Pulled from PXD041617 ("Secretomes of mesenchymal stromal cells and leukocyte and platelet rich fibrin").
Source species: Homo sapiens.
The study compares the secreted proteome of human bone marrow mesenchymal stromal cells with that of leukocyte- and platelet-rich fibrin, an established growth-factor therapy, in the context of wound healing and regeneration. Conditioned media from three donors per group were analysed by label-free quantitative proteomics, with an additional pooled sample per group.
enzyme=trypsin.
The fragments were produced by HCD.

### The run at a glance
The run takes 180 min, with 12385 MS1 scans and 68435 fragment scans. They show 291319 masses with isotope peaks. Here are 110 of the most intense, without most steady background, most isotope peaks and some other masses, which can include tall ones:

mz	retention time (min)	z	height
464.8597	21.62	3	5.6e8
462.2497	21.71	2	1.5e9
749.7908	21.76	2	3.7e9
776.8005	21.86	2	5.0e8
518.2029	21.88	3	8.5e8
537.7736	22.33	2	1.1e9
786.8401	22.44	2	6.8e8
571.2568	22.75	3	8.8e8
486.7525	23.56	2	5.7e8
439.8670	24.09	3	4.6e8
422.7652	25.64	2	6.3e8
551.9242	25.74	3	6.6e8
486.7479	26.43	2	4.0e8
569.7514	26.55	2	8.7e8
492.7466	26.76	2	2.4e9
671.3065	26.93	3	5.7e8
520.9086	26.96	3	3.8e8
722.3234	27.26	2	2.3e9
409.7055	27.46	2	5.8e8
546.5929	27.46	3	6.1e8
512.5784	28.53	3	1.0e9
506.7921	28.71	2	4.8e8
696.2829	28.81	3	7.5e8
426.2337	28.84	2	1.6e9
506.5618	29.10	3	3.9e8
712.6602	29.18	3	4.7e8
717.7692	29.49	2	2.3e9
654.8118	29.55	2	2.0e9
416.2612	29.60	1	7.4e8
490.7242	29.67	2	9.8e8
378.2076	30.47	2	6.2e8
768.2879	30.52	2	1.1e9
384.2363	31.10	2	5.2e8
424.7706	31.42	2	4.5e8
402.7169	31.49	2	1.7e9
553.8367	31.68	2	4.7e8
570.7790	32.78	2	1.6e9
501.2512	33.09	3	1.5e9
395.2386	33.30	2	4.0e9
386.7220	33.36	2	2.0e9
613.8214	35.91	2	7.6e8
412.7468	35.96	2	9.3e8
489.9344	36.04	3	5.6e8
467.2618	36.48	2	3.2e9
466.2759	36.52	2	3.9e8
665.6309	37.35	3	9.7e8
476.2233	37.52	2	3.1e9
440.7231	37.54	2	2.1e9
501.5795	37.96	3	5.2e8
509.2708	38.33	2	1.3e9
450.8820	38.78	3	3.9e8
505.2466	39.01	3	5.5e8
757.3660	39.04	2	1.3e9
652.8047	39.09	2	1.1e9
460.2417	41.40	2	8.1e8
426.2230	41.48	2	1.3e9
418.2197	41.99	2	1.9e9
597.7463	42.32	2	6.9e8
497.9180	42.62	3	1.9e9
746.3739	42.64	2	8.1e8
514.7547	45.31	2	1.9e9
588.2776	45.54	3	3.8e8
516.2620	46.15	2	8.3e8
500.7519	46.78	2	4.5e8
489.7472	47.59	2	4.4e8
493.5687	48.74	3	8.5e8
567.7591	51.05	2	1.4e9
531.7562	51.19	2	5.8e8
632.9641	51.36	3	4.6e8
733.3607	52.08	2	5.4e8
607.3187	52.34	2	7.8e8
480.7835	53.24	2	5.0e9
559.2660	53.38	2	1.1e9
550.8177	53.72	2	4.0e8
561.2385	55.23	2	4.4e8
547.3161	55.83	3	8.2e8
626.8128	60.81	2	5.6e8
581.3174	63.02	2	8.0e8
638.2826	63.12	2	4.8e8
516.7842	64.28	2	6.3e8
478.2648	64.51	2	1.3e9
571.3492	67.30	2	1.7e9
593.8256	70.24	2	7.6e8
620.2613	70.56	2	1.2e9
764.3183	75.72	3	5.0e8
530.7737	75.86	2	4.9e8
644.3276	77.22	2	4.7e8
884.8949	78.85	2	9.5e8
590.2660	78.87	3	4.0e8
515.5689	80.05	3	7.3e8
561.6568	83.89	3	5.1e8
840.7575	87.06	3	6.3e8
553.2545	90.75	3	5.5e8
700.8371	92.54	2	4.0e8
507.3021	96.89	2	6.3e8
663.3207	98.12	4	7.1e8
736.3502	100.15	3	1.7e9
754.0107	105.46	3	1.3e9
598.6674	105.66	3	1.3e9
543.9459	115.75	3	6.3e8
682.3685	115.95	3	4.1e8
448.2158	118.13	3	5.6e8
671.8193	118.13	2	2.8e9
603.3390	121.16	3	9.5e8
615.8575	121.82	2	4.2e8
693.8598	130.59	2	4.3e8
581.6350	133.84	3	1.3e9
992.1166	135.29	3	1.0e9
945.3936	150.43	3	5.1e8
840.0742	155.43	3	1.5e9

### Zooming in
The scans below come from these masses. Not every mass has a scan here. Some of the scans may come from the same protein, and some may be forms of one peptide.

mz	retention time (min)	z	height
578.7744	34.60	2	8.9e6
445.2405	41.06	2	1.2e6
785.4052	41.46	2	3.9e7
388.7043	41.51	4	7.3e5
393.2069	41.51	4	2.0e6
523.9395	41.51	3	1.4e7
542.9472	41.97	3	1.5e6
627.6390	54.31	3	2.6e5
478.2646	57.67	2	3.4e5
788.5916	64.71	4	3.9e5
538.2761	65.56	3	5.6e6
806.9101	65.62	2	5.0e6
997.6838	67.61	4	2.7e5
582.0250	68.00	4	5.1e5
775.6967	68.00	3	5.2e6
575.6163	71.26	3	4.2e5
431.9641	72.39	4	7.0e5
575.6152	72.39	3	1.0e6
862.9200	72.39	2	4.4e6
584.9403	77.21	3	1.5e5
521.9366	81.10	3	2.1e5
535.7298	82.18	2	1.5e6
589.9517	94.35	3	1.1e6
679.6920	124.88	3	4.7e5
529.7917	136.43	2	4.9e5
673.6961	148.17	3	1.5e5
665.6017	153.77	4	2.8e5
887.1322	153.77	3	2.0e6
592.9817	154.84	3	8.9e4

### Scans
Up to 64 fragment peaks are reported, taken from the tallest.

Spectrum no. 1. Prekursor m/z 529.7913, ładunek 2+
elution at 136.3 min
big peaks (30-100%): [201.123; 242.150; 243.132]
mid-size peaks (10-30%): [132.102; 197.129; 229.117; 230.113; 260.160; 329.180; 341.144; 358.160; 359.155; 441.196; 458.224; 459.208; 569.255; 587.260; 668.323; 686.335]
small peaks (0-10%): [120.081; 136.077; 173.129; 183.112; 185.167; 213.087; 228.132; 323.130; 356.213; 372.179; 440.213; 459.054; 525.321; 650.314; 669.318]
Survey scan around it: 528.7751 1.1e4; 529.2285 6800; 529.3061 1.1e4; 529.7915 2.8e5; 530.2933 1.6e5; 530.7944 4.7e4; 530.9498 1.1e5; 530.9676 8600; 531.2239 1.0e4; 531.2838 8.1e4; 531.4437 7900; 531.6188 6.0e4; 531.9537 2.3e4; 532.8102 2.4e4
Explained peaks: 132.10 (y1 +L), 260.16 (y2 +Q), 229.12 (b2 +DL), 358.16 (b3 +E), 459.21 (b4 +T), 587.26 (b5 +Q), 686.34 (b6 +V), 242.15 (y2-H2O), 243.13 (y2-NH3), 441.20 (b4-H2O), 569.26 (b5-H2O), 668.32 (b6-H2O), 201.12 (a2), 228.13 (int. QV), 230.11 (int. TQ), 329.18 (int. TQV), 341.14 (int. ETQ-H2O), 359.16 (int. ETQ), 458.22 (int. ETQV)
Sequence: DLETQVIQL (prob. 0.99)
Protein: Microtubule-associated protein RP/EB family member 2 (MAPRE2, Q15555)

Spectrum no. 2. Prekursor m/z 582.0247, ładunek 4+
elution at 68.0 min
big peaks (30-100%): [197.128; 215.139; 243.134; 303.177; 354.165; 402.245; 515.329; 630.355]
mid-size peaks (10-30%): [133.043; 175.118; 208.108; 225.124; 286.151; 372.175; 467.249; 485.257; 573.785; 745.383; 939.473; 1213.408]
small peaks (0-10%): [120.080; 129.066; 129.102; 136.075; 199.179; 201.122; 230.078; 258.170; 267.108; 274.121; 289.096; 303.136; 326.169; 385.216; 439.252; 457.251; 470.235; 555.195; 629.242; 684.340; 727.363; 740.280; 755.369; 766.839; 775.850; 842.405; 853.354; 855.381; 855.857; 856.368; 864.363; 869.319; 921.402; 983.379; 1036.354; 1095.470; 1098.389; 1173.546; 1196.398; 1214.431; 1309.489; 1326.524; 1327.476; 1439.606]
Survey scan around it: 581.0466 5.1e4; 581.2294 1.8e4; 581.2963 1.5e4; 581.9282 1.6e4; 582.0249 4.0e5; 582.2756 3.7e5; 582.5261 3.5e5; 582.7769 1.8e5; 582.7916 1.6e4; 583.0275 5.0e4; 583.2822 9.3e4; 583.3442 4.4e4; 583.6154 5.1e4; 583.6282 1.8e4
Explained peaks: 175.12 (y1 +R), 303.18 (y2 +Q), 402.25 (y3 +V), 515.33 (y4 +L), 258.17 (y4++), 630.36 (y5 +D), 745.38 (y6 +D), 1173.55 (y10), 864.36 (y14++), 243.13 (b2 +EI), 372.18 (b3 +E), 485.26 (b4 +L), 286.15 (y2-NH3), 385.22 (y3-NH3), 842.41 (y7-NH3), 775.85 (y13-NH3++), 855.86 (y14-NH3++), 225.12 (b2-H2O), 354.17 (b3-H2O), 467.25 (b4-H2O), 215.14 (a2), 230.08 (int. ND), 267.11 (int. EH), 274.12 (int. LC(+57.02)), 289.10 (int. C(+57.02)Q), 555.20 (int. C(+57.02)QEH), 133.04 (C(cam) immonium)
Sequence: EIELLC(+57.02)QEHGQENDDLVQR (prob. 0.99)
Protein: Microtubule-associated protein RP/EB family member 2 (MAPRE2, Q15555)

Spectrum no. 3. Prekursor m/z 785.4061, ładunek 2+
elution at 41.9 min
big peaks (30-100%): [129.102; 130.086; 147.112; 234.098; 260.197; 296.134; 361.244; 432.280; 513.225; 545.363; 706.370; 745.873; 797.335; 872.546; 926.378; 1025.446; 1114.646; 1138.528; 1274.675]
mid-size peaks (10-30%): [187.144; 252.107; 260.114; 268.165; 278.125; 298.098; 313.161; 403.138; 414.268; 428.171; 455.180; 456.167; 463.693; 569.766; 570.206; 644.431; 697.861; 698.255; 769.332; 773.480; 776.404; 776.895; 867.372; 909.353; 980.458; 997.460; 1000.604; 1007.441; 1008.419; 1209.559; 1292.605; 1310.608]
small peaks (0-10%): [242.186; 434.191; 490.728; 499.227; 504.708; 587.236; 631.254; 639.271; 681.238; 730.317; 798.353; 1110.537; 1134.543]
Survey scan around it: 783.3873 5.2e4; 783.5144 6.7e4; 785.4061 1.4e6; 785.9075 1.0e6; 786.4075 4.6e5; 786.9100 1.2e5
Explained peaks: 147.11 (y1 +K), 260.20 (y2 +L), 361.24 (y3 +T), 432.28 (y4 +A), 545.36 (y5 +I), 644.43 (y6 +V), 773.48 (y7 +E), 872.55 (y8 +V), 1000.60 (y9 +Q), 1114.65 (y10 +N), 1274.68 (y11 +C(+57.02)), 706.37 (y12++ +H), 296.13 (b3 +GTH), 456.17 (b4 +C(+57.02)), 570.21 (b5 +N), 797.34 (b7 +QV), 926.38 (b8 +E), 463.69 (b8++), 1025.45 (b9 +V), 513.23 (b9++), 1138.53 (b10 +I), 569.77 (b10++), 1209.56 (b11 +A), 1310.61 (b12 +T), 129.10 (y1-H2O), 130.09 (y1-NH3), 242.19 (y2-H2O), 414.27 (y4-H2O), 697.86 (y12-NH3++), 278.13 (b3-H2O), 681.24 (b6-NH3), 909.35 (b8-NH3), 455.18 (b8-NH3++), 1007.44 (b9-H2O), 1008.42 (b9-NH3), 504.71 (b9-NH3++), 1292.61 (b12-H2O), 428.17 (a4), 1110.54 (a10), 776.40 (p-H2O++), 776.90 (p-NH3++), 298.10 (int. HC(+57.02)), 403.14 (int. C(+57.02)NQ)
Sequence: GTHC(+57.02)NQVEVIATLK (prob. 0.99)
Protein: Platelet basic protein (PPBP, P02775)

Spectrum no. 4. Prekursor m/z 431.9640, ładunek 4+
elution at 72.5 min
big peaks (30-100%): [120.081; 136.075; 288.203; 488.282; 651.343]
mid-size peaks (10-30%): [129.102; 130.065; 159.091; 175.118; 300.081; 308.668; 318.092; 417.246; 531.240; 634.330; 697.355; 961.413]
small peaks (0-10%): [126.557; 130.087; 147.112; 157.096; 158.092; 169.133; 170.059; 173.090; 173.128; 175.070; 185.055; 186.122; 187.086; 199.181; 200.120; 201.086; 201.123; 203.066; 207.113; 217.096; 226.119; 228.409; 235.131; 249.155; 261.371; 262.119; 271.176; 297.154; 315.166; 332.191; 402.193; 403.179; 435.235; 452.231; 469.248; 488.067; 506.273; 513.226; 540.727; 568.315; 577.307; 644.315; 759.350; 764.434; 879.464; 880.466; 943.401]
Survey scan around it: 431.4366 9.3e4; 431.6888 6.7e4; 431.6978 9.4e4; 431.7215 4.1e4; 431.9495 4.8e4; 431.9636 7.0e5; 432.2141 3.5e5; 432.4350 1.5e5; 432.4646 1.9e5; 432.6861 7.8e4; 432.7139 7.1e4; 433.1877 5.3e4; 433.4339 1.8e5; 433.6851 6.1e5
Explained peaks: 175.12 (y1 +R), 288.20 (y2 +L), 417.25 (y3 +E), 488.28 (y4 +A), 651.34 (y5 +Y), 764.43 (y6 +L), 879.46 (y7 +D), 186.12 (b2 +GK), 315.17 (b3 +E), 531.24 (b5 +ES), 644.32 (b6 +L), 759.35 (b7 +D), 961.41 (b9 +SD), 158.09 (y1-NH3), 271.18 (y2-NH3), 200.12 (y3-H2O++), 634.33 (y5-NH3), 297.15 (b3-H2O), 513.23 (b5-H2O), 943.40 (b9-H2O), 173.13 (int. SL-CO), 175.07 (int. DS-CO), 185.06 (int. DS-H2O), 201.09 (int. AE), 201.12 (int. SL), 203.07 (int. DS), 300.08 (int. DSD-H2O), 318.09 (int. DSD), 403.18 (int. SLDS), 136.08 (Y immonium)
Sequence: GKEESLDSDLYAELR (prob. 0.99)
Protein: Platelet basic protein (PPBP, P02775)

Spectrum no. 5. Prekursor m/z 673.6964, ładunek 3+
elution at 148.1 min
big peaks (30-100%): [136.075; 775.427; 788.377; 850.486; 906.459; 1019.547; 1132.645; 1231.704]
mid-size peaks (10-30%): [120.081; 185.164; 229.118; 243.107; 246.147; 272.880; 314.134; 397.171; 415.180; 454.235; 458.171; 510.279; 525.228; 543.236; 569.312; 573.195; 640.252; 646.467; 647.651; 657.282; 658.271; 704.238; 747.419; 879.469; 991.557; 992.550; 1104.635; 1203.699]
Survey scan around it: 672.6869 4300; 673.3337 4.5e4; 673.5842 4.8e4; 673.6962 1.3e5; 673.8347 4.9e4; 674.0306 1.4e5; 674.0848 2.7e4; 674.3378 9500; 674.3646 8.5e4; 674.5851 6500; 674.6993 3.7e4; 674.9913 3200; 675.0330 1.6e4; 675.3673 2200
Explained peaks: 246.15 (y2 +NI), 788.38 (y7), 879.47 (y15++), 775.43 (b6), 906.46 (b7 +M), 1019.55 (b8 +I), 510.28 (b8++), 1132.65 (b9 +I), 1231.70 (b10 +V), 229.12 (y2-NH3), 991.56 (a8), 1104.64 (a9), 243.11 (int. QN), 314.13 (int. PTD), 415.18 (int. PTDT), 657.28 (int. PTDTQN), 120.08 (F immonium)
Sequence: FNRPFLMIIVPTDTQNI (prob. 0.90)
Protein: Alpha-1-antichymotrypsin (SERPINA3, P01011)

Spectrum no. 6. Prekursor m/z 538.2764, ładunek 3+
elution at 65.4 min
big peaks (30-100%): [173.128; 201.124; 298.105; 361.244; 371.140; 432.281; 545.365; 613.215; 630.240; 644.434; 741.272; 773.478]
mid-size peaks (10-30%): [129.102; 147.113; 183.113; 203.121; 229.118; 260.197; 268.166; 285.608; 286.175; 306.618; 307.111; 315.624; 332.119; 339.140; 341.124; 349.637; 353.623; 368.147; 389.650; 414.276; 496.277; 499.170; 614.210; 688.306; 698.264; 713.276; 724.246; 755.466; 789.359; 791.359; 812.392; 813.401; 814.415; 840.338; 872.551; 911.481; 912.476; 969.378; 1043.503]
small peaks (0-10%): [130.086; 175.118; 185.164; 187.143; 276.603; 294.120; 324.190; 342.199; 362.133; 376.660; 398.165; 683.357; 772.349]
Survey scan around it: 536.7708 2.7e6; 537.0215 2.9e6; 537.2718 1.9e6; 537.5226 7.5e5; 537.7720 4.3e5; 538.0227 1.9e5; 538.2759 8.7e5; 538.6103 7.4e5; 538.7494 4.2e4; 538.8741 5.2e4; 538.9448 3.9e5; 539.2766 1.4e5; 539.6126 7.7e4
Relative to scan 3, the neutral mass is about 43.01 Da heavier. Recurring here: scan 3's y1, y2, y3, y4, y5, y6, y7 and y8. Shifted by that mass: that scan's b3 to 339.14, b4 to 499.17, b5 to 613.22, b7 to 840.34, b8 to 969.38.
Explained peaks: 147.11 (y1 +K), 260.20 (y2 +L), 361.24 (y3 +T), 432.28 (y4 +A), 545.37 (y5 +I), 644.43 (y6 +V), 773.48 (y7 +E), 872.55 (y8 +V), 339.14 (b3 +(+43.01)-GTH), 499.17 (b4 +C(+57.02)), 613.22 (b5 +N), 307.11 (b5++), 741.27 (b6 +Q), 371.14 (b6++), 840.34 (b7 +V), 969.38 (b8 +E), 129.10 (y1-H2O), 130.09 (y1-NH3), 414.28 (y4-H2O), 755.47 (y7-H2O), 298.11 (b5-H2O++), 724.25 (b6-NH3), 362.13 (b6-H2O++), 713.28 (a6), 201.12 (int. VE-CO), 229.12 (int. VE), 268.17 (int. IAT-H2O), 286.18 (int. IAT)
Sequence: (+43.01)-GTHC(+57.02)NQVEVIATLK (prob. 0.85)
Protein: Platelet basic protein (PPBP, P02775)

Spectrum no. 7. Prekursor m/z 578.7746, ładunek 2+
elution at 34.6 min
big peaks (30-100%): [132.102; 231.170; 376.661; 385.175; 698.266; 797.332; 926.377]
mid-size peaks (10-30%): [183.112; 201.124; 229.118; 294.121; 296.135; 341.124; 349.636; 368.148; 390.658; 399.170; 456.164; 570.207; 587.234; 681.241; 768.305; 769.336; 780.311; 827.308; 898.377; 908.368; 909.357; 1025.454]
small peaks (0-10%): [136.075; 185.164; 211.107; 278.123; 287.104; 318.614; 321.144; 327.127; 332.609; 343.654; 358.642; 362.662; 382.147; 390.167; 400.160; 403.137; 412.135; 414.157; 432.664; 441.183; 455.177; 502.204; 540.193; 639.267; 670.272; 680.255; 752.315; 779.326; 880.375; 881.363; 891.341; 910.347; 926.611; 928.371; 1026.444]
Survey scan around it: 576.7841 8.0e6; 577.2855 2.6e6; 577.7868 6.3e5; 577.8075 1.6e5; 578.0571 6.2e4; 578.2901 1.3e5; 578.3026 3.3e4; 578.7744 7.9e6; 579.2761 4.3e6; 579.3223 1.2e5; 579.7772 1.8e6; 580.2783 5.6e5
Against scan 3, the neutral mass is about 413.26 Da lighter. Shared peaks include that scan's b3, b4, b5, b7, b8 and b9. Moved by the same mass: that scan's y5 to 132.10 (y1 here), y6 to 231.17 (y2 here).
Explained peaks: 132.10 (y1 +I), 231.17 (y2 +V), 296.14 (b3 +GTH), 456.16 (b4 +C(+57.02)), 570.21 (b5 +N), 698.27 (b6 +Q), 349.64 (b6++), 797.33 (b7 +V), 399.17 (b7++), 926.38 (b8 +E), 1025.45 (b9 +V), 278.12 (b3-H2O), 680.26 (b6-H2O), 681.24 (b6-NH3), 341.12 (b6-NH3++), 779.33 (b7-H2O), 780.31 (b7-NH3), 390.17 (b7-H2O++), 390.66 (b7-NH3++), 908.37 (b8-H2O), 909.36 (b8-NH3), 455.18 (b8-NH3++), 670.27 (a6), 769.34 (a7), 898.38 (a8), 201.12 (int. VE-CO), 211.11 (int. VE-H2O), 229.12 (int. VE), 403.14 (int. C(+57.02)NQ), 502.20 (int. C(+57.02)NQV), 540.19 (int. HC(+57.02)NQ)
Sequence: GTHC(+57.02)NQVEVI (prob. 0.99)
Protein: Platelet basic protein (PPBP, P02775)

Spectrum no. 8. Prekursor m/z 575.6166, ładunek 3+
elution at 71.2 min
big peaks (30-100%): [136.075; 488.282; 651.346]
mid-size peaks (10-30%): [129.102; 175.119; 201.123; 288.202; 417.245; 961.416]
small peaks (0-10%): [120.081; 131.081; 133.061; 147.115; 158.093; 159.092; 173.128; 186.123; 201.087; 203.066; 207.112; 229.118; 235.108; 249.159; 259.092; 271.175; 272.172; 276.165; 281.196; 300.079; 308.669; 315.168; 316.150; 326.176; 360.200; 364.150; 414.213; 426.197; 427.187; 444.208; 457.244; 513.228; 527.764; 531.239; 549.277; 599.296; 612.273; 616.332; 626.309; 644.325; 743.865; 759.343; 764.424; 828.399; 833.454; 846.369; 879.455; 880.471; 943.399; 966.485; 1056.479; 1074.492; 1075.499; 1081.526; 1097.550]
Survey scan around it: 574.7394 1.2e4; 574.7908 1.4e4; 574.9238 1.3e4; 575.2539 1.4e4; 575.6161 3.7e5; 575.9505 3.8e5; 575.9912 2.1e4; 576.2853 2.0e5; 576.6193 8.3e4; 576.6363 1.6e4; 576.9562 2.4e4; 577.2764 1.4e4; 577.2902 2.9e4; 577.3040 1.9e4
Same neutral mass as scan 4, in a different charge state. The peaks in common include that scan's b9, y1, y2, y3, y4, y5, y6 and y7.
Explained peaks: 175.12 (y1 +R), 288.20 (y2 +L), 417.25 (y3 +E), 488.28 (y4 +A), 651.35 (y5 +Y), 326.18 (y5++), 764.42 (y6 +L), 879.46 (y7 +D), 966.49 (y8 +S), 186.12 (b2 +GK), 315.17 (b3 +E), 444.21 (b4 +E), 531.24 (b5 +S), 644.33 (b6 +L), 759.34 (b7 +D), 961.42 (b9 +SD), 1074.49 (b10 +L), 158.09 (y1-NH3), 271.18 (y2-NH3), 426.20 (b4-H2O), 513.23 (b5-H2O), 626.31 (b6-H2O), 943.40 (b9-H2O), 1056.48 (b10-H2O), 616.33 (a6), 173.13 (int. SL-CO), 201.09 (int. AE), 201.12 (int. SL), 203.07 (int. DS), 207.11 (int. YA-CO), 229.12 (int. LD), 235.11 (int. YA), 259.09 (int. EE), 316.15 (int. SLD), 364.15 (int. YAE), 136.08 (Y immonium)
Sequence: GKEESLDSDLYAELR (prob. 0.99)
Protein: Platelet basic protein (PPBP, P02775)

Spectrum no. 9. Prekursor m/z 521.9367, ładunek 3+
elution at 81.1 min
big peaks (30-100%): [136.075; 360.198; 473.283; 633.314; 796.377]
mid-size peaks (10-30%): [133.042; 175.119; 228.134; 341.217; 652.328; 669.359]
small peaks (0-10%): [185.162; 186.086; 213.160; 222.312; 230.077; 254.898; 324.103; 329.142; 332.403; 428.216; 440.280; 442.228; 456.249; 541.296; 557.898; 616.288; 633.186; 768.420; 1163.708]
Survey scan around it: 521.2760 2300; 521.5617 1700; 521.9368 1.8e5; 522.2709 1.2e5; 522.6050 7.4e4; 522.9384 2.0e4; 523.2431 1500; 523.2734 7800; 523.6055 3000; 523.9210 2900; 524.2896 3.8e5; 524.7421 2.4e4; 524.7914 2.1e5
Explained peaks: 175.12 (y1 +R), 360.20 (y3 +GQ), 473.28 (y4 +I), 633.31 (y5 +C(+57.02)), 796.38 (y6 +Y), 228.13 (b2 +VQ), 341.22 (b3 +L), 440.28 (b4 +V), 669.36 (b6 +DN), 768.42 (b7 +V), 456.25 (y4-NH3), 616.29 (y5-NH3), 652.33 (b6-NH3), 186.09 (int. GQ), 213.16 (int. LV), 230.08 (int. DN), 324.10 (int. YC(+57.02)), 329.14 (int. VDN), 428.22 (int. VDNV), 442.23 (int. LVDN), 133.04 (C(cam) immonium), 136.08 (Y immonium)
Sequence: VQLVDNVYC(+57.02)IGQR (prob. 0.99)
Protein: Cytoplasmic protein NCK2 (NCK2, O43639)

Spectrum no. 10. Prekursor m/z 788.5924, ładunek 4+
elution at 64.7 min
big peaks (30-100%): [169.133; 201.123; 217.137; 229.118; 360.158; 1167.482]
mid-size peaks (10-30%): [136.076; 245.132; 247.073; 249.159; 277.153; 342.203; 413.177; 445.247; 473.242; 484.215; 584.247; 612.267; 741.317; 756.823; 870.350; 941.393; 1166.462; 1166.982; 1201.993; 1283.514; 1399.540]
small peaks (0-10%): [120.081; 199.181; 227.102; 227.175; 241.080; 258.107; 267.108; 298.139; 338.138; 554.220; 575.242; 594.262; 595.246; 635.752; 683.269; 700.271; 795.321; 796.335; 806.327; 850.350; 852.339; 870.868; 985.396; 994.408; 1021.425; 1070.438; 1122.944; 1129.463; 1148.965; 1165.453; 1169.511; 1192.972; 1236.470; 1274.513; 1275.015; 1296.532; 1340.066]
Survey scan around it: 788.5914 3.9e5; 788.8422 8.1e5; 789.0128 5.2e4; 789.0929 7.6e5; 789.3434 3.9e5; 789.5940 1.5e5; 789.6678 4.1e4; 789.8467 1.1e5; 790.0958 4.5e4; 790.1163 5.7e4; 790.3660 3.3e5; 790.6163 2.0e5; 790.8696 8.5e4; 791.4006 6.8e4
Explained peaks: 413.18 (y3 +HEQ), 484.22 (y4 +A), 612.27 (y5 +Q), 741.32 (y6 +E), 870.35 (y7 +E), 941.39 (y8 +A), 1070.44 (y9 +E), 1167.48 (y10 +P), 584.25 (y10++), 1296.53 (y11 +E), 1122.94 (y19++), 1166.46 (y20++ +S), 1201.99 (y21++ +A), 1283.51 (y22++ +Y), 1340.07 (y23++ +L), 245.13 (b2 +LM), 360.16 (b3 +D), 473.24 (b4 +I), 258.11 (y2-H2O), 594.26 (y5-H2O), 595.25 (y5-NH3), 852.34 (y7-H2O), 575.24 (y10-H2O++), 985.40 (y17-NH3++), 1192.97 (y21-H2O++), 1274.51 (y22-H2O++), 217.14 (a2), 445.25 (a4), 199.18 (int. IL-CO), 201.12 (int. DI-CO), 227.10 (int. EP), 227.18 (int. IL), 229.12 (int. DI), 247.07 (int. MD), 249.16 (int. LY-CO), 267.11 (int. EH), 277.15 (int. LY), 298.14 (int. PEA), 342.20 (int. DIL), 136.08 (Y immonium), 1275.02 (y22-H2O++ iso1)
Sequence: LMDILYASEEHEGHTEEPEAEEQAHEQ (prob. 0.99)
Protein: Microtubule-associated protein RP/EB family member 2 (MAPRE2, Q15555)

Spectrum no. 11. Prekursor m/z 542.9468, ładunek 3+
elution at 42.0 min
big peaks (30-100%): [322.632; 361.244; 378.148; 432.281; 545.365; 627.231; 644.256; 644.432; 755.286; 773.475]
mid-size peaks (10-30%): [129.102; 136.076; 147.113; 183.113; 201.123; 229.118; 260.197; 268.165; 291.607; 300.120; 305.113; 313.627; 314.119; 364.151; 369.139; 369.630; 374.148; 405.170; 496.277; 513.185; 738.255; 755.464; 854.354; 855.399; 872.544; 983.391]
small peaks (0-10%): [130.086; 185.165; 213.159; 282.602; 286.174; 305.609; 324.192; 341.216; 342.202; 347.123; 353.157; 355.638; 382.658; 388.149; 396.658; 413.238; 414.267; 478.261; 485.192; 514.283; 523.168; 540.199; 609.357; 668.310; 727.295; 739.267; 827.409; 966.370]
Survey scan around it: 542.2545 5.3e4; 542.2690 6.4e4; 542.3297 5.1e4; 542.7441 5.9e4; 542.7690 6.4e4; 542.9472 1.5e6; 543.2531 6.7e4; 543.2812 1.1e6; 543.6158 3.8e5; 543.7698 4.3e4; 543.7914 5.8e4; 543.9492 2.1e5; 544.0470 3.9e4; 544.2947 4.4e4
Explained peaks: 147.11 (y1 +K), 260.20 (y2 +L), 361.24 (y3 +T), 432.28 (y4 +A), 545.37 (y5 +I), 644.43 (y6 +V), 773.48 (y7 +E), 872.54 (y8 +V), 353.16 (b3 +(+57.02)-GTH), 513.19 (b4 +C(+57.02)), 627.23 (b5 +N), 314.12 (b5++), 755.29 (b6 +Q), 378.15 (b6++), 854.35 (b7 +V), 983.39 (b8 +E), 129.10 (y1-H2O), 130.09 (y1-NH3), 414.27 (y4-H2O), 755.46 (y7-H2O), 305.11 (b5-H2O++), 305.61 (b5-NH3++), 738.26 (b6-NH3), 369.14 (b6-H2O++), 369.63 (b6-NH3++), 966.37 (b8-NH3), 485.19 (a4), 727.30 (a6), 185.17 (int. VI-CO), 201.12 (int. VE-CO), 213.16 (int. VI), 229.12 (int. VE), 268.17 (int. IAT-H2O), 286.17 (int. IAT), 324.19 (int. EVI-H2O), 342.20 (int. EVI), 413.24 (int. EVIA), 540.20 (int. HC(+57.02)NQ)
Sequence: (+57.02)-GTHC(+57.02)NQVEVIATLK (prob. 0.45); alternatively GTH(+57.02)C(+57.02)NQVEVIATLK (prob. 0.30)
The fragments leave the site open.
Protein: Platelet basic protein (PPBP, P02775), if the peptide is right

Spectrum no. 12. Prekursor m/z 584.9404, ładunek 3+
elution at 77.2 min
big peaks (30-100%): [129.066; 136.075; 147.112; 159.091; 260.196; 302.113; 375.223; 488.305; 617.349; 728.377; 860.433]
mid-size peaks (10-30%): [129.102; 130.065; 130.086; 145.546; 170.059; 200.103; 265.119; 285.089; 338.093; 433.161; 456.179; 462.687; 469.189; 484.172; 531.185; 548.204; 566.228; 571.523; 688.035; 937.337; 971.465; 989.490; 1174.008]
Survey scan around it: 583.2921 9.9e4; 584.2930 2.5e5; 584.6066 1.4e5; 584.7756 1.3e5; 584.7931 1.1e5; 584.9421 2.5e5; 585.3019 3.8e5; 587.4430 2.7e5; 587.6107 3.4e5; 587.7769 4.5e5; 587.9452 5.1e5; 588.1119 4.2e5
Explained peaks: 147.11 (y1 +K), 260.20 (y2 +I), 375.22 (y3 +D), 488.31 (y4 +L), 617.35 (y5 +E), 860.43 (y7 +DQ), 302.11 (b2 +WD), 566.23 (b4 +YT), 129.10 (y1-H2O), 130.09 (y1-NH3), 728.38 (y6-NH3), 971.47 (y8-NH3), 200.10 (int. AQ), 265.12 (int. YT), 136.08 (Y immonium), 159.09 (W immonium)
Sequence: WDYTAQQDQELDIK (prob. 0.99)
Protein: Cytoplasmic protein NCK2 (NCK2, O43639)

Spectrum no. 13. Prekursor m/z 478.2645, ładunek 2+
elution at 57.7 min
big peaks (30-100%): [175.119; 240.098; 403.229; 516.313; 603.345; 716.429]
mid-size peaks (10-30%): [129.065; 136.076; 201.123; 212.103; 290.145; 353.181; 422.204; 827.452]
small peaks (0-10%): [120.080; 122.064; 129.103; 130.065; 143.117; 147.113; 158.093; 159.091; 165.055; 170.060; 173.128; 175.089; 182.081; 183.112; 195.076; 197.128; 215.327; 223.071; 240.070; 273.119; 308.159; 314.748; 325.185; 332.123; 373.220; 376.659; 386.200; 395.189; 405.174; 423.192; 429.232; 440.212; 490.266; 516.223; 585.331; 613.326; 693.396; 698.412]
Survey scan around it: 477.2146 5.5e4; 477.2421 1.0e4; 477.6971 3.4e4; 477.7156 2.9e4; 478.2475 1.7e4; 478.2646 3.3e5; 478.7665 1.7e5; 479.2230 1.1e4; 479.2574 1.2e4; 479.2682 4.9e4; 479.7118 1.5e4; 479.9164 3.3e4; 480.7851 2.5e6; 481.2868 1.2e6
Explained peaks: 175.12 (y1 +R), 290.15 (y2 +D), 403.23 (y3 +L), 516.31 (y4 +L), 603.35 (y5 +S), 716.43 (y6 +L), 240.10 (b2 +(-18.01)-EQ), 353.18 (b3 +L), 440.21 (b4 +S), 158.09 (y1-NH3), 273.12 (y2-NH3), 386.20 (y3-NH3), 585.33 (y5-H2O), 698.41 (y6-H2O), 223.07 (b2-NH3), 422.20 (b4-H2O), 212.10 (a2), 325.19 (a3), 173.13 (int. LS-CO), 183.11 (int. LS-H2O), 201.12 (int. LS), 429.23 (int. SLLD)
Sequence: (-18.01)-EQLSLLDR (prob. 0.75)
Protein: Alpha-1-antichymotrypsin (SERPINA3, P01011), if the peptide is right

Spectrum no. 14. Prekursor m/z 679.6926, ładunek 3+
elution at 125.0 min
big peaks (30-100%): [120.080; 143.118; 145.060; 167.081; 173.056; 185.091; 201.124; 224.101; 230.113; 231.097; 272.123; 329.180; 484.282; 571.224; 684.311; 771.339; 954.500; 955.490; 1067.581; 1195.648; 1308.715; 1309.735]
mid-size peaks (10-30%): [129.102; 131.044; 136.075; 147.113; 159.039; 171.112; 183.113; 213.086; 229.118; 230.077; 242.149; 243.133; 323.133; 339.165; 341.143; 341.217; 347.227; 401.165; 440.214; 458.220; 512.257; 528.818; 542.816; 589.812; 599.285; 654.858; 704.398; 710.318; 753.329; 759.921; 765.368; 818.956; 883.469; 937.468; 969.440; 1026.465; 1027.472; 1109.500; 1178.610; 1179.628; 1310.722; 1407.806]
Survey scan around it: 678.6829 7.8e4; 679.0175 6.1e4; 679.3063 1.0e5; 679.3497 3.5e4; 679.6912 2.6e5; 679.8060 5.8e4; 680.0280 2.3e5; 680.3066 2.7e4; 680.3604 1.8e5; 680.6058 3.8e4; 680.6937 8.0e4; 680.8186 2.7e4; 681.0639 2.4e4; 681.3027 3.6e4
Explained peaks: 147.11 (y1 +K), 347.23 (y3 +SL), 484.28 (y4 +H), 954.50 (y8), 1067.58 (y9 +L), 1195.65 (y10 +Q), 1308.72 (y11 +I), 654.86 (y11++), 1407.81 (y12 +V), 704.40 (y12++), 818.96 (y14++ +TQ), 883.47 (y15++ +E), 159.04 (b1 +(+43.01)-D), 272.12 (b2 +L), 401.17 (b3 +E), 129.10 (y1-H2O), 937.47 (y8-NH3), 1178.61 (y10-NH3), 589.81 (y10-NH3++), 759.92 (y13-NH3++), 131.04 (a1), 329.18 (int. TQV), 341.22 (int. QVI), 458.22 (int. ETQV)
Sequence: (+43.01)-DLETQVIQLNEQVHSLK (prob. 0.75)
Protein: Microtubule-associated protein RP/EB family member 2 (MAPRE2, Q15555), if the peptide is right

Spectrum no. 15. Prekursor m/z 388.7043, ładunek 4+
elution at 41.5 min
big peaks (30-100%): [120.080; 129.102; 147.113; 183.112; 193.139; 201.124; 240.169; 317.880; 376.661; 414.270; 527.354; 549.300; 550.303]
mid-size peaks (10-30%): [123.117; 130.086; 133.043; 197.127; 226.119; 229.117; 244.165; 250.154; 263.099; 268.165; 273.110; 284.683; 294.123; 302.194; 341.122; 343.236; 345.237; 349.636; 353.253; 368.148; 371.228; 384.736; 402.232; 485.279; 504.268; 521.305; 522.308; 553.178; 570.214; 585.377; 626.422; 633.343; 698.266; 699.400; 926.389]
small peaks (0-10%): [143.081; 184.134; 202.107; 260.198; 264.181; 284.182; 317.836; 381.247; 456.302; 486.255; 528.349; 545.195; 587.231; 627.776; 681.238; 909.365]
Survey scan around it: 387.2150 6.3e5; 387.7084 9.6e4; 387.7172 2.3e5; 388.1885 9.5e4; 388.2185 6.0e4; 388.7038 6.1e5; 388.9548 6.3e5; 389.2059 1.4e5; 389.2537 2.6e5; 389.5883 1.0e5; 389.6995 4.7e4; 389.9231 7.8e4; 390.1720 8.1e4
Against scan 3, this peptide measures about 18.01 Da lighter. Recurring here: scan 3's b5, y1 and y2. Moved by the same mass: scan 3's y3 to 343.24, y4 to 414.27, y5 to 527.35, y6 to 626.42.
Explained peaks: 147.11 (y1 +K), 260.20 (y2 +L), 343.24 (y3 +T(-18.01)), 414.27 (y4 +A), 527.35 (y5 +I), 264.18 (y5++), 626.42 (y6 +V), 570.21 (b5), 698.27 (b6 +Q), 349.64 (b6++), 129.10 (y1-H2O), 130.09 (y1-NH3), 553.18 (b5-NH3), 681.24 (b6-NH3), 341.12 (b6-NH3++), 250.15 (int. IAT(-18.01)-H2O), 268.17 (int. IAT(-18.01)), 381.25 (int. IAT(-18.01)L), 133.04 (C(cam) immonium)
Sequence: GTHC(+57.02)NQVEVIAT(-18.01)LK (prob. 0.90)
Protein: Platelet basic protein (PPBP, P02775)

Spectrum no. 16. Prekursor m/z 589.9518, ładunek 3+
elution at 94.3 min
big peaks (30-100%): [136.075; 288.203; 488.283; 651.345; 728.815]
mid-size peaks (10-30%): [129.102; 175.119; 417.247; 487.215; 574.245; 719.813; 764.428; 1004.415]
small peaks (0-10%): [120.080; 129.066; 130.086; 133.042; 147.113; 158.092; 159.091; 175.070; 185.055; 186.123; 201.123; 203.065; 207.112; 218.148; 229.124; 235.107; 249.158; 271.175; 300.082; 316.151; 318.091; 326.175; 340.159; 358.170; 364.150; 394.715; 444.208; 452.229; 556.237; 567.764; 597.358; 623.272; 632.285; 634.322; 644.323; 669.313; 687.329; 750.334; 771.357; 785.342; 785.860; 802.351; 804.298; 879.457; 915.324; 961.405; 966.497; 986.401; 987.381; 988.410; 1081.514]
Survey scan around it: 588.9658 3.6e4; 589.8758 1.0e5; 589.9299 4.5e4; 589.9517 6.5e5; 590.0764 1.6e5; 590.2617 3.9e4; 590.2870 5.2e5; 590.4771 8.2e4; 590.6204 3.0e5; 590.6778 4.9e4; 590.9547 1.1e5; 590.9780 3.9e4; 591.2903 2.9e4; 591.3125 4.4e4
Compared with scan 8, this peptide measures about 43.01 Da heavier. Shared peaks include that scan's y2, y3, y4, y5, y5++, y6, y7 and y8. Moved by the same mass: that scan's b3 to 358.17, b4 to 487.22, b5 to 574.25, b6 to 687.33, b7 to 802.35.
Explained peaks: 175.12 (y1 +R), 288.20 (y2 +L), 417.25 (y3 +E), 488.28 (y4 +A), 651.35 (y5 +Y), 326.18 (y5++), 764.43 (y6 +L), 879.46 (y7 +D), 966.50 (y8 +S), 1081.51 (y9 +D), 358.17 (b3 +(+43.01)-GKE), 487.22 (b4 +E), 574.25 (b5 +S), 687.33 (b6 +L), 802.35 (b7 +D), 1004.42 (b9 +SD), 158.09 (y1-NH3), 271.18 (y2-NH3), 634.32 (y5-NH3), 340.16 (b3-H2O), 235.11 (b4-H2O++), 556.24 (b5-H2O), 669.31 (b6-H2O), 986.40 (b9-H2O), 987.38 (b9-NH3), 175.07 (int. DS-CO), 185.06 (int. DS-H2O), 201.12 (int. SL), 203.07 (int. DS), 300.08 (int. DSD-H2O), 316.15 (int. SLD), 318.09 (int. DSD), 364.15 (int. YAE), 136.08 (Y immonium)
Sequence: (+43.01)-GKEESLDSDLYAELR (prob. 0.80)
Protein: Platelet basic protein (PPBP, P02775), if the peptide is right

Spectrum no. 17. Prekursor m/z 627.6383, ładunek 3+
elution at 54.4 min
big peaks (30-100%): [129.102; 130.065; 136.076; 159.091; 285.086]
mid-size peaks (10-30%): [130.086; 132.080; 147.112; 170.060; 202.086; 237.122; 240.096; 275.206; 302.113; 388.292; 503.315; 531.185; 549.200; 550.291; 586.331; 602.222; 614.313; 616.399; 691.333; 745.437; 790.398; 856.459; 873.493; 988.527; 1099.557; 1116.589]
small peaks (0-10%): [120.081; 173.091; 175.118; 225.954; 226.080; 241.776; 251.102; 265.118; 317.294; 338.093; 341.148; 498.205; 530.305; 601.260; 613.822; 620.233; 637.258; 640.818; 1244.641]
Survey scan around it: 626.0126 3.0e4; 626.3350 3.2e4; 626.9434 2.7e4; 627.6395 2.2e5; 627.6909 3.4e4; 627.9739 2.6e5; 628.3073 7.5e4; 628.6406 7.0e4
Relative to scan 12, the neutral mass is about 128.09 Da heavier. Recurring here: scan 12's b2 and y1. Shifted by that mass: scan 12's y2 to 388.29 (y3 here), y3 to 503.32 (y4 here), y4 to 616.40 (y5 here), y5 to 745.44 (y6 here), y7 to 988.53 (y8 here).
Explained peaks: 147.11 (y1 +K), 275.21 (y2 +K), 388.29 (y3 +I), 503.32 (y4 +D), 616.40 (y5 +L), 745.44 (y6 +E), 873.49 (y7 +Q), 988.53 (y8 +D), 1116.59 (y9 +Q), 1244.64 (y10 +Q), 790.40 (y13++ +YTA), 302.11 (b2 +WD), 637.26 (b5 +YTA), 129.10 (y1-H2O), 130.09 (y1-NH3), 1099.56 (y9-NH3), 613.82 (y10-H2O++), 614.31 (y10-NH3++), 173.09 (int. TA), 237.12 (int. YT-CO), 265.12 (int. YT), 136.08 (Y immonium), 159.09 (W immonium)
Sequence: WDYTAQQDQELDIKK (prob. 0.99)
Protein: Cytoplasmic protein NCK2 (NCK2, O43639)

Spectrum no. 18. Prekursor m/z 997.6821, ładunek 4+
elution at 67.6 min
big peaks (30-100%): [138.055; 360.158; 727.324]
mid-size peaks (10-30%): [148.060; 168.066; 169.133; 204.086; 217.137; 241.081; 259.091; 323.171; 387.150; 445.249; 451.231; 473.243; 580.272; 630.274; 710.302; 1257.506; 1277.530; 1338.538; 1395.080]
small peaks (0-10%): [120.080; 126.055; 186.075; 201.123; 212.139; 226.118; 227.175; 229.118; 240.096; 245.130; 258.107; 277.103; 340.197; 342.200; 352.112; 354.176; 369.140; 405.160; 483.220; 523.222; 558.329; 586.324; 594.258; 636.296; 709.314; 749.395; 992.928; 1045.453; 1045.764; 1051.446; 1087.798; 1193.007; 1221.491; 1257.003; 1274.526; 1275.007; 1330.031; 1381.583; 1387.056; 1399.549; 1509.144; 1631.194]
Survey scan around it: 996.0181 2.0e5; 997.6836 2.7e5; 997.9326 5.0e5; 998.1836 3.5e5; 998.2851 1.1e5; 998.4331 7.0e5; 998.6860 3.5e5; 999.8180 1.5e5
Compared with scan 10, the neutral mass is about 836.36 Da heavier. Recurring here: scan 10's b2, b3 and b4.
Explained peaks: 148.06 (y1 +E), 277.10 (y2 +E), 405.16 (y3 +Q), 630.27 (y5 +PQ), 727.32 (y6 +P), 245.13 (b2 +LM), 360.16 (b3 +D), 473.24 (b4 +I), 586.32 (b5 +L), 749.40 (b6 +Y), 992.93 (b17++), 1631.19 (b28++), 1087.80 (b28+++), 259.09 (y2-H2O), 387.15 (y3-H2O), 709.31 (y6-H2O), 710.30 (y6-NH3), 217.14 (a2), 445.25 (a4), 558.33 (a5), 201.12 (int. DI-CO), 226.12 (int. QP), 227.18 (int. IL), 229.12 (int. DI), 240.10 (int. EQ-H2O), 258.11 (int. EQ), 323.17 (int. QPP), 342.20 (int. DIL), 354.18 (int. QQP), 451.23 (int. QQPP), 483.22 (int. EQQP), 523.22 (int. HEQQ), 580.27 (int. PPQQE)
Sequence: LMDILYASEEHEGHTEEPEAEEQAHEQQPPQQEE (prob. 0.90)
Protein: Microtubule-associated protein RP/EB family member 2 (MAPRE2, Q15555)

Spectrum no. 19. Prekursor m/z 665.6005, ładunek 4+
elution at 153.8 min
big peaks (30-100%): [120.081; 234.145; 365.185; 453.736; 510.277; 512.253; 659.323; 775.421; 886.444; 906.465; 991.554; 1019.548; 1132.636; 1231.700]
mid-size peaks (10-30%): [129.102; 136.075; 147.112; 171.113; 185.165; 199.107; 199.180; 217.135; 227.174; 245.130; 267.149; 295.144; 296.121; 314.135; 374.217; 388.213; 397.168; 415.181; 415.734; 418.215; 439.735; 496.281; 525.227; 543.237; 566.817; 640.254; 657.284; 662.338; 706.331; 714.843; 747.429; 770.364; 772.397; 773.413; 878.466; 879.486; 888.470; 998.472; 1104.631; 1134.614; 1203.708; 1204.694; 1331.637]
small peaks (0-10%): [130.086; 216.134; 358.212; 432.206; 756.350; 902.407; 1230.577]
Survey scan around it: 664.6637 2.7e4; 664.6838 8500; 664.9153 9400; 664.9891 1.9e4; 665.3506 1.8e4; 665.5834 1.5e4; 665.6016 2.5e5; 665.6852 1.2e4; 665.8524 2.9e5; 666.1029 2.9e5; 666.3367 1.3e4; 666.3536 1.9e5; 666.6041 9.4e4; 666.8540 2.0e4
Against scan 5, this peptide measures about 640.31 Da heavier. The peaks in common include that scan's b6, b7, b8, b8++, b9 and b10. Moved by the same mass: scan 5's y2 to 886.44 (y7 here).
Explained peaks: 147.11 (y1 +K), 234.15 (y2 +S), 365.19 (y3 +M), 512.25 (y4 +F), 659.32 (y5 +F), 772.40 (y6 +I), 886.44 (y7 +N), 1230.58 (y10 +DTQ), 1331.64 (y11 +T), 714.84 (y12++ +P), 418.22 (b3 +FNR), 662.34 (b5 +PF), 775.42 (b6 +L), 388.21 (b6++), 906.47 (b7 +M), 453.74 (b7++), 1019.55 (b8 +I), 510.28 (b8++), 1132.64 (b9 +I), 566.82 (b9++), 1231.70 (b10 +V), 129.10 (y1-H2O), 130.09 (y1-NH3), 216.13 (y2-H2O), 706.33 (y12-NH3++), 878.47 (b15-H2O++), 747.43 (a6), 991.55 (a8), 1104.63 (a9), 1203.71 (a10), 171.11 (int. PT-CO), 199.11 (int. PT), 199.18 (int. II-CO), 217.14 (int. LM-CO), 227.17 (int. II), 245.13 (int. LM), 267.15 (int. FF-CO), 295.14 (int. FF), 296.12 (int. PTD-H2O), 314.14 (int. PTD), 358.21 (int. PFL), 415.18 (int. PTDT), 543.24 (int. PTDTQ), 657.28 (int. PTDTQN), 120.08 (F immonium)
Sequence: FNRPFLMIIVPTDTQNIFFMSK (prob. 0.99)
Protein: Alpha-1-antichymotrypsin (SERPINA3, P01011)

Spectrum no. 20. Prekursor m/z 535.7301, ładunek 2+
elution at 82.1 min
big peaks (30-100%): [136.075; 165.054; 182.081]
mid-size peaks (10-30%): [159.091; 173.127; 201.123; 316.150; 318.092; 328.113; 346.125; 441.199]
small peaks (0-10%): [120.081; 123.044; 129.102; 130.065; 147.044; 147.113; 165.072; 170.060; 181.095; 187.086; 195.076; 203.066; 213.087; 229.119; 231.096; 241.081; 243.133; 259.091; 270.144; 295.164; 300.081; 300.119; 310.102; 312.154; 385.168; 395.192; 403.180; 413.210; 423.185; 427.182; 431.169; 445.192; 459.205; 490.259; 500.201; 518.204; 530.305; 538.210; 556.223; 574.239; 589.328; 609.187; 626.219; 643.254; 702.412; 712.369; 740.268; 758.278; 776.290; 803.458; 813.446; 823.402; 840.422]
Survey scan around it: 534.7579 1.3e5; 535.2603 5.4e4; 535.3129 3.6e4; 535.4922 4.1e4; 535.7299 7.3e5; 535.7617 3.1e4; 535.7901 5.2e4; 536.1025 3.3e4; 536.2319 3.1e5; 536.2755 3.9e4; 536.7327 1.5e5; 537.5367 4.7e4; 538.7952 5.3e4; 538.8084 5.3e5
Explained peaks: 182.08 (y1 +Y), 295.16 (y2 +L), 259.09 (b2 +EE), 346.13 (b3 +S), 459.21 (b4 +L), 574.24 (b5 +D), 776.29 (b7 +SD), 241.08 (b2-H2O), 328.11 (b3-H2O), 441.20 (b4-H2O), 556.22 (b5-H2O), 643.25 (b6-H2O), 758.28 (b7-H2O), 231.10 (a2), 173.13 (int. SL-CO), 201.12 (int. SL), 203.07 (int. DS), 229.12 (int. LD), 300.08 (int. DSD-H2O), 316.15 (int. SLD), 318.09 (int. DSD), 403.18 (int. SLDS), 445.19 (int. ESLD), 136.08 (Y immonium)
Sequence: EESLDSDLY (prob. 0.99)
Protein: Platelet basic protein (PPBP, P02775)

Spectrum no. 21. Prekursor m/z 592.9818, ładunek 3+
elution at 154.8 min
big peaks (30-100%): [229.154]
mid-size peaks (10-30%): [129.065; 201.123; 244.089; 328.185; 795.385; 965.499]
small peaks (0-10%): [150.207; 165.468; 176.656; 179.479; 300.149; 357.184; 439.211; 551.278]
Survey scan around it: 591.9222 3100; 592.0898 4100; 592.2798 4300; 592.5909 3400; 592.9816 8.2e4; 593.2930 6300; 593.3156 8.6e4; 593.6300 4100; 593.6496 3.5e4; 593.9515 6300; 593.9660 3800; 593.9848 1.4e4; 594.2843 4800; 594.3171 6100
Explained peaks: 229.15 (y2 +PL), 129.07 (b2 +GA), 795.39 (b8-NH3), 328.19 (int. DLV), 439.21 (int. HMVA)
Sequence: GAQDLVDILQGHMVAPL (prob. 0.60)
Protein: Cyclin-dependent kinase 4 inhibitor D (CDKN2D, P55273), if the peptide is right

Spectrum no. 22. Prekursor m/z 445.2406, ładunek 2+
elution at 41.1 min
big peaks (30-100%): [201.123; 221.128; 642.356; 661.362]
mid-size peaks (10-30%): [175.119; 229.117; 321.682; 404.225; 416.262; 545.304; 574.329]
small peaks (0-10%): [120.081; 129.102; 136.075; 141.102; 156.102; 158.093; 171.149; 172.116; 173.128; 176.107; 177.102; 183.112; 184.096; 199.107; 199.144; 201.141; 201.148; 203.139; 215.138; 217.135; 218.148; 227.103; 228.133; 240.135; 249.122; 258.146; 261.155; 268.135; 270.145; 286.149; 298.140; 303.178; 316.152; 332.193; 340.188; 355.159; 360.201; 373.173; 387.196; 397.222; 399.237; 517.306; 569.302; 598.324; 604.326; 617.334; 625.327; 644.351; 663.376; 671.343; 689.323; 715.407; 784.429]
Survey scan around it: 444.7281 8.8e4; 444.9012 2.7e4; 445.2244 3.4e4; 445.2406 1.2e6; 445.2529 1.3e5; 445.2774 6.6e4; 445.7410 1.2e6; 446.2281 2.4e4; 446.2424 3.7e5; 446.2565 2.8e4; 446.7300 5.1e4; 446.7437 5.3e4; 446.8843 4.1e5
Explained peaks: 175.12 (y1 +R), 303.18 (y3 +GA), 404.23 (y4 +T), 517.31 (y5 +I), 574.33 (y6 +G), 661.36 (y7 +S), 229.12 (b2 +DL), 316.15 (b3 +S), 373.17 (b4 +G), 158.09 (y1-NH3), 286.15 (y3-NH3), 387.20 (y4-NH3), 298.14 (b3-H2O), 355.16 (b4-H2O), 201.12 (a2), 215.14 (int. IT), 240.14 (int. LSG-H2O), 258.15 (int. LSG)
Sequence: DLSGITGAR (prob. 0.99)
Protein: Alpha-1-antichymotrypsin (SERPINA3, P01011)

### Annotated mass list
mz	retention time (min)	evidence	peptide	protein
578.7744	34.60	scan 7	GTHC(+57.02)NQVEVI	PPBP
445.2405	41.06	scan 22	DLSGITGAR	SERPINA3
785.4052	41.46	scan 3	GTHC(+57.02)NQVEVIATLK	PPBP
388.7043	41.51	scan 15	GTHC(+57.02)NQVEVIAT(-18.01)LK	PPBP
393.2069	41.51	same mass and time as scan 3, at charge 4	GTHC(+57.02)NQVEVIATLK	PPBP
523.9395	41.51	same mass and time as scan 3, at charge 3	GTHC(+57.02)NQVEVIATLK	PPBP
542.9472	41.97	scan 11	(+57.02)-GTHC(+57.02)NQVEVIATLK (only a guess)	PPBP, if the peptide is right
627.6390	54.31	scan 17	WDYTAQQDQELDIKK	NCK2
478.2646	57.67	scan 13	(-18.01)-EQLSLLDR (uncertain)	SERPINA3, if the peptide is right
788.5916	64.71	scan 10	LMDILYASEEHEGHTEEPEAEEQAHEQ	MAPRE2
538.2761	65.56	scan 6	(+43.01)-GTHC(+57.02)NQVEVIATLK	PPBP
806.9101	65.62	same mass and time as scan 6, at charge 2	(+43.01)-GTHC(+57.02)NQVEVIATLK	PPBP
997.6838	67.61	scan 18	LMDILYASEEHEGHTEEPEAEEQAHEQQPPQQEE	MAPRE2
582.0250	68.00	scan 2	EIELLC(+57.02)QEHGQENDDLVQR	MAPRE2
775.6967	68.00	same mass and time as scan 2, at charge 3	EIELLC(+57.02)QEHGQENDDLVQR	MAPRE2
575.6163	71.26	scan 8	GKEESLDSDLYAELR	PPBP
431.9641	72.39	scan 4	GKEESLDSDLYAELR	PPBP
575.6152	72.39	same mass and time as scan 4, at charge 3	GKEESLDSDLYAELR	PPBP
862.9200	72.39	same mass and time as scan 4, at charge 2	GKEESLDSDLYAELR	PPBP
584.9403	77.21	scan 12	WDYTAQQDQELDIK	NCK2
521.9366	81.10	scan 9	VQLVDNVYC(+57.02)IGQR	NCK2
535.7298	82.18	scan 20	EESLDSDLY	PPBP
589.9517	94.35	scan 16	(+43.01)-GKEESLDSDLYAELR (uncertain)	PPBP, if the peptide is right
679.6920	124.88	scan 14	(+43.01)-DLETQVIQLNEQVHSLK (uncertain)	MAPRE2, if the peptide is right
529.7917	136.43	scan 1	DLETQVIQL	MAPRE2
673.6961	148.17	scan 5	FNRPFLMIIVPTDTQNI	SERPINA3
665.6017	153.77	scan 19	FNRPFLMIIVPTDTQNIFFMSK	SERPINA3
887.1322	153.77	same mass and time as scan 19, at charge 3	FNRPFLMIIVPTDTQNIFFMSK	SERPINA3
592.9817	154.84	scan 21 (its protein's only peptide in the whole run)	GAQDLVDILQGHMVAPL (uncertain)	CDKN2D, if the peptide is right (rests on one peptide)

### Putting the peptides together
- Scans 1, 2, 10 and 18: 4 peptides of Microtubule-associated protein RP/EB family member 2 (MAPRE2, Q15555). These scans cover residues 239-247 and 274-326 of its 327 residues. Scan 14 may belong here too.
- Scans 3, 4, 6, 7, 8, 15 and 20: 4 peptides of Platelet basic protein (PPBP, P02775). These scans cover residues 48-62 and 86-99 of its 128 residues. Scans 11 and 16 may belong here too.
- Scans 5, 19 and 22: 3 peptides of Alpha-1-antichymotrypsin (SERPINA3, P01011). These scans cover residues 342-350 and 395-416 of its 423 residues. Scan 13 may belong here too.
- Scans 9, 12 and 17: 3 peptides of Cytoplasmic protein NCK2 (NCK2, O43639). These scans cover residues 11-25 and 335-347 of its 380 residues.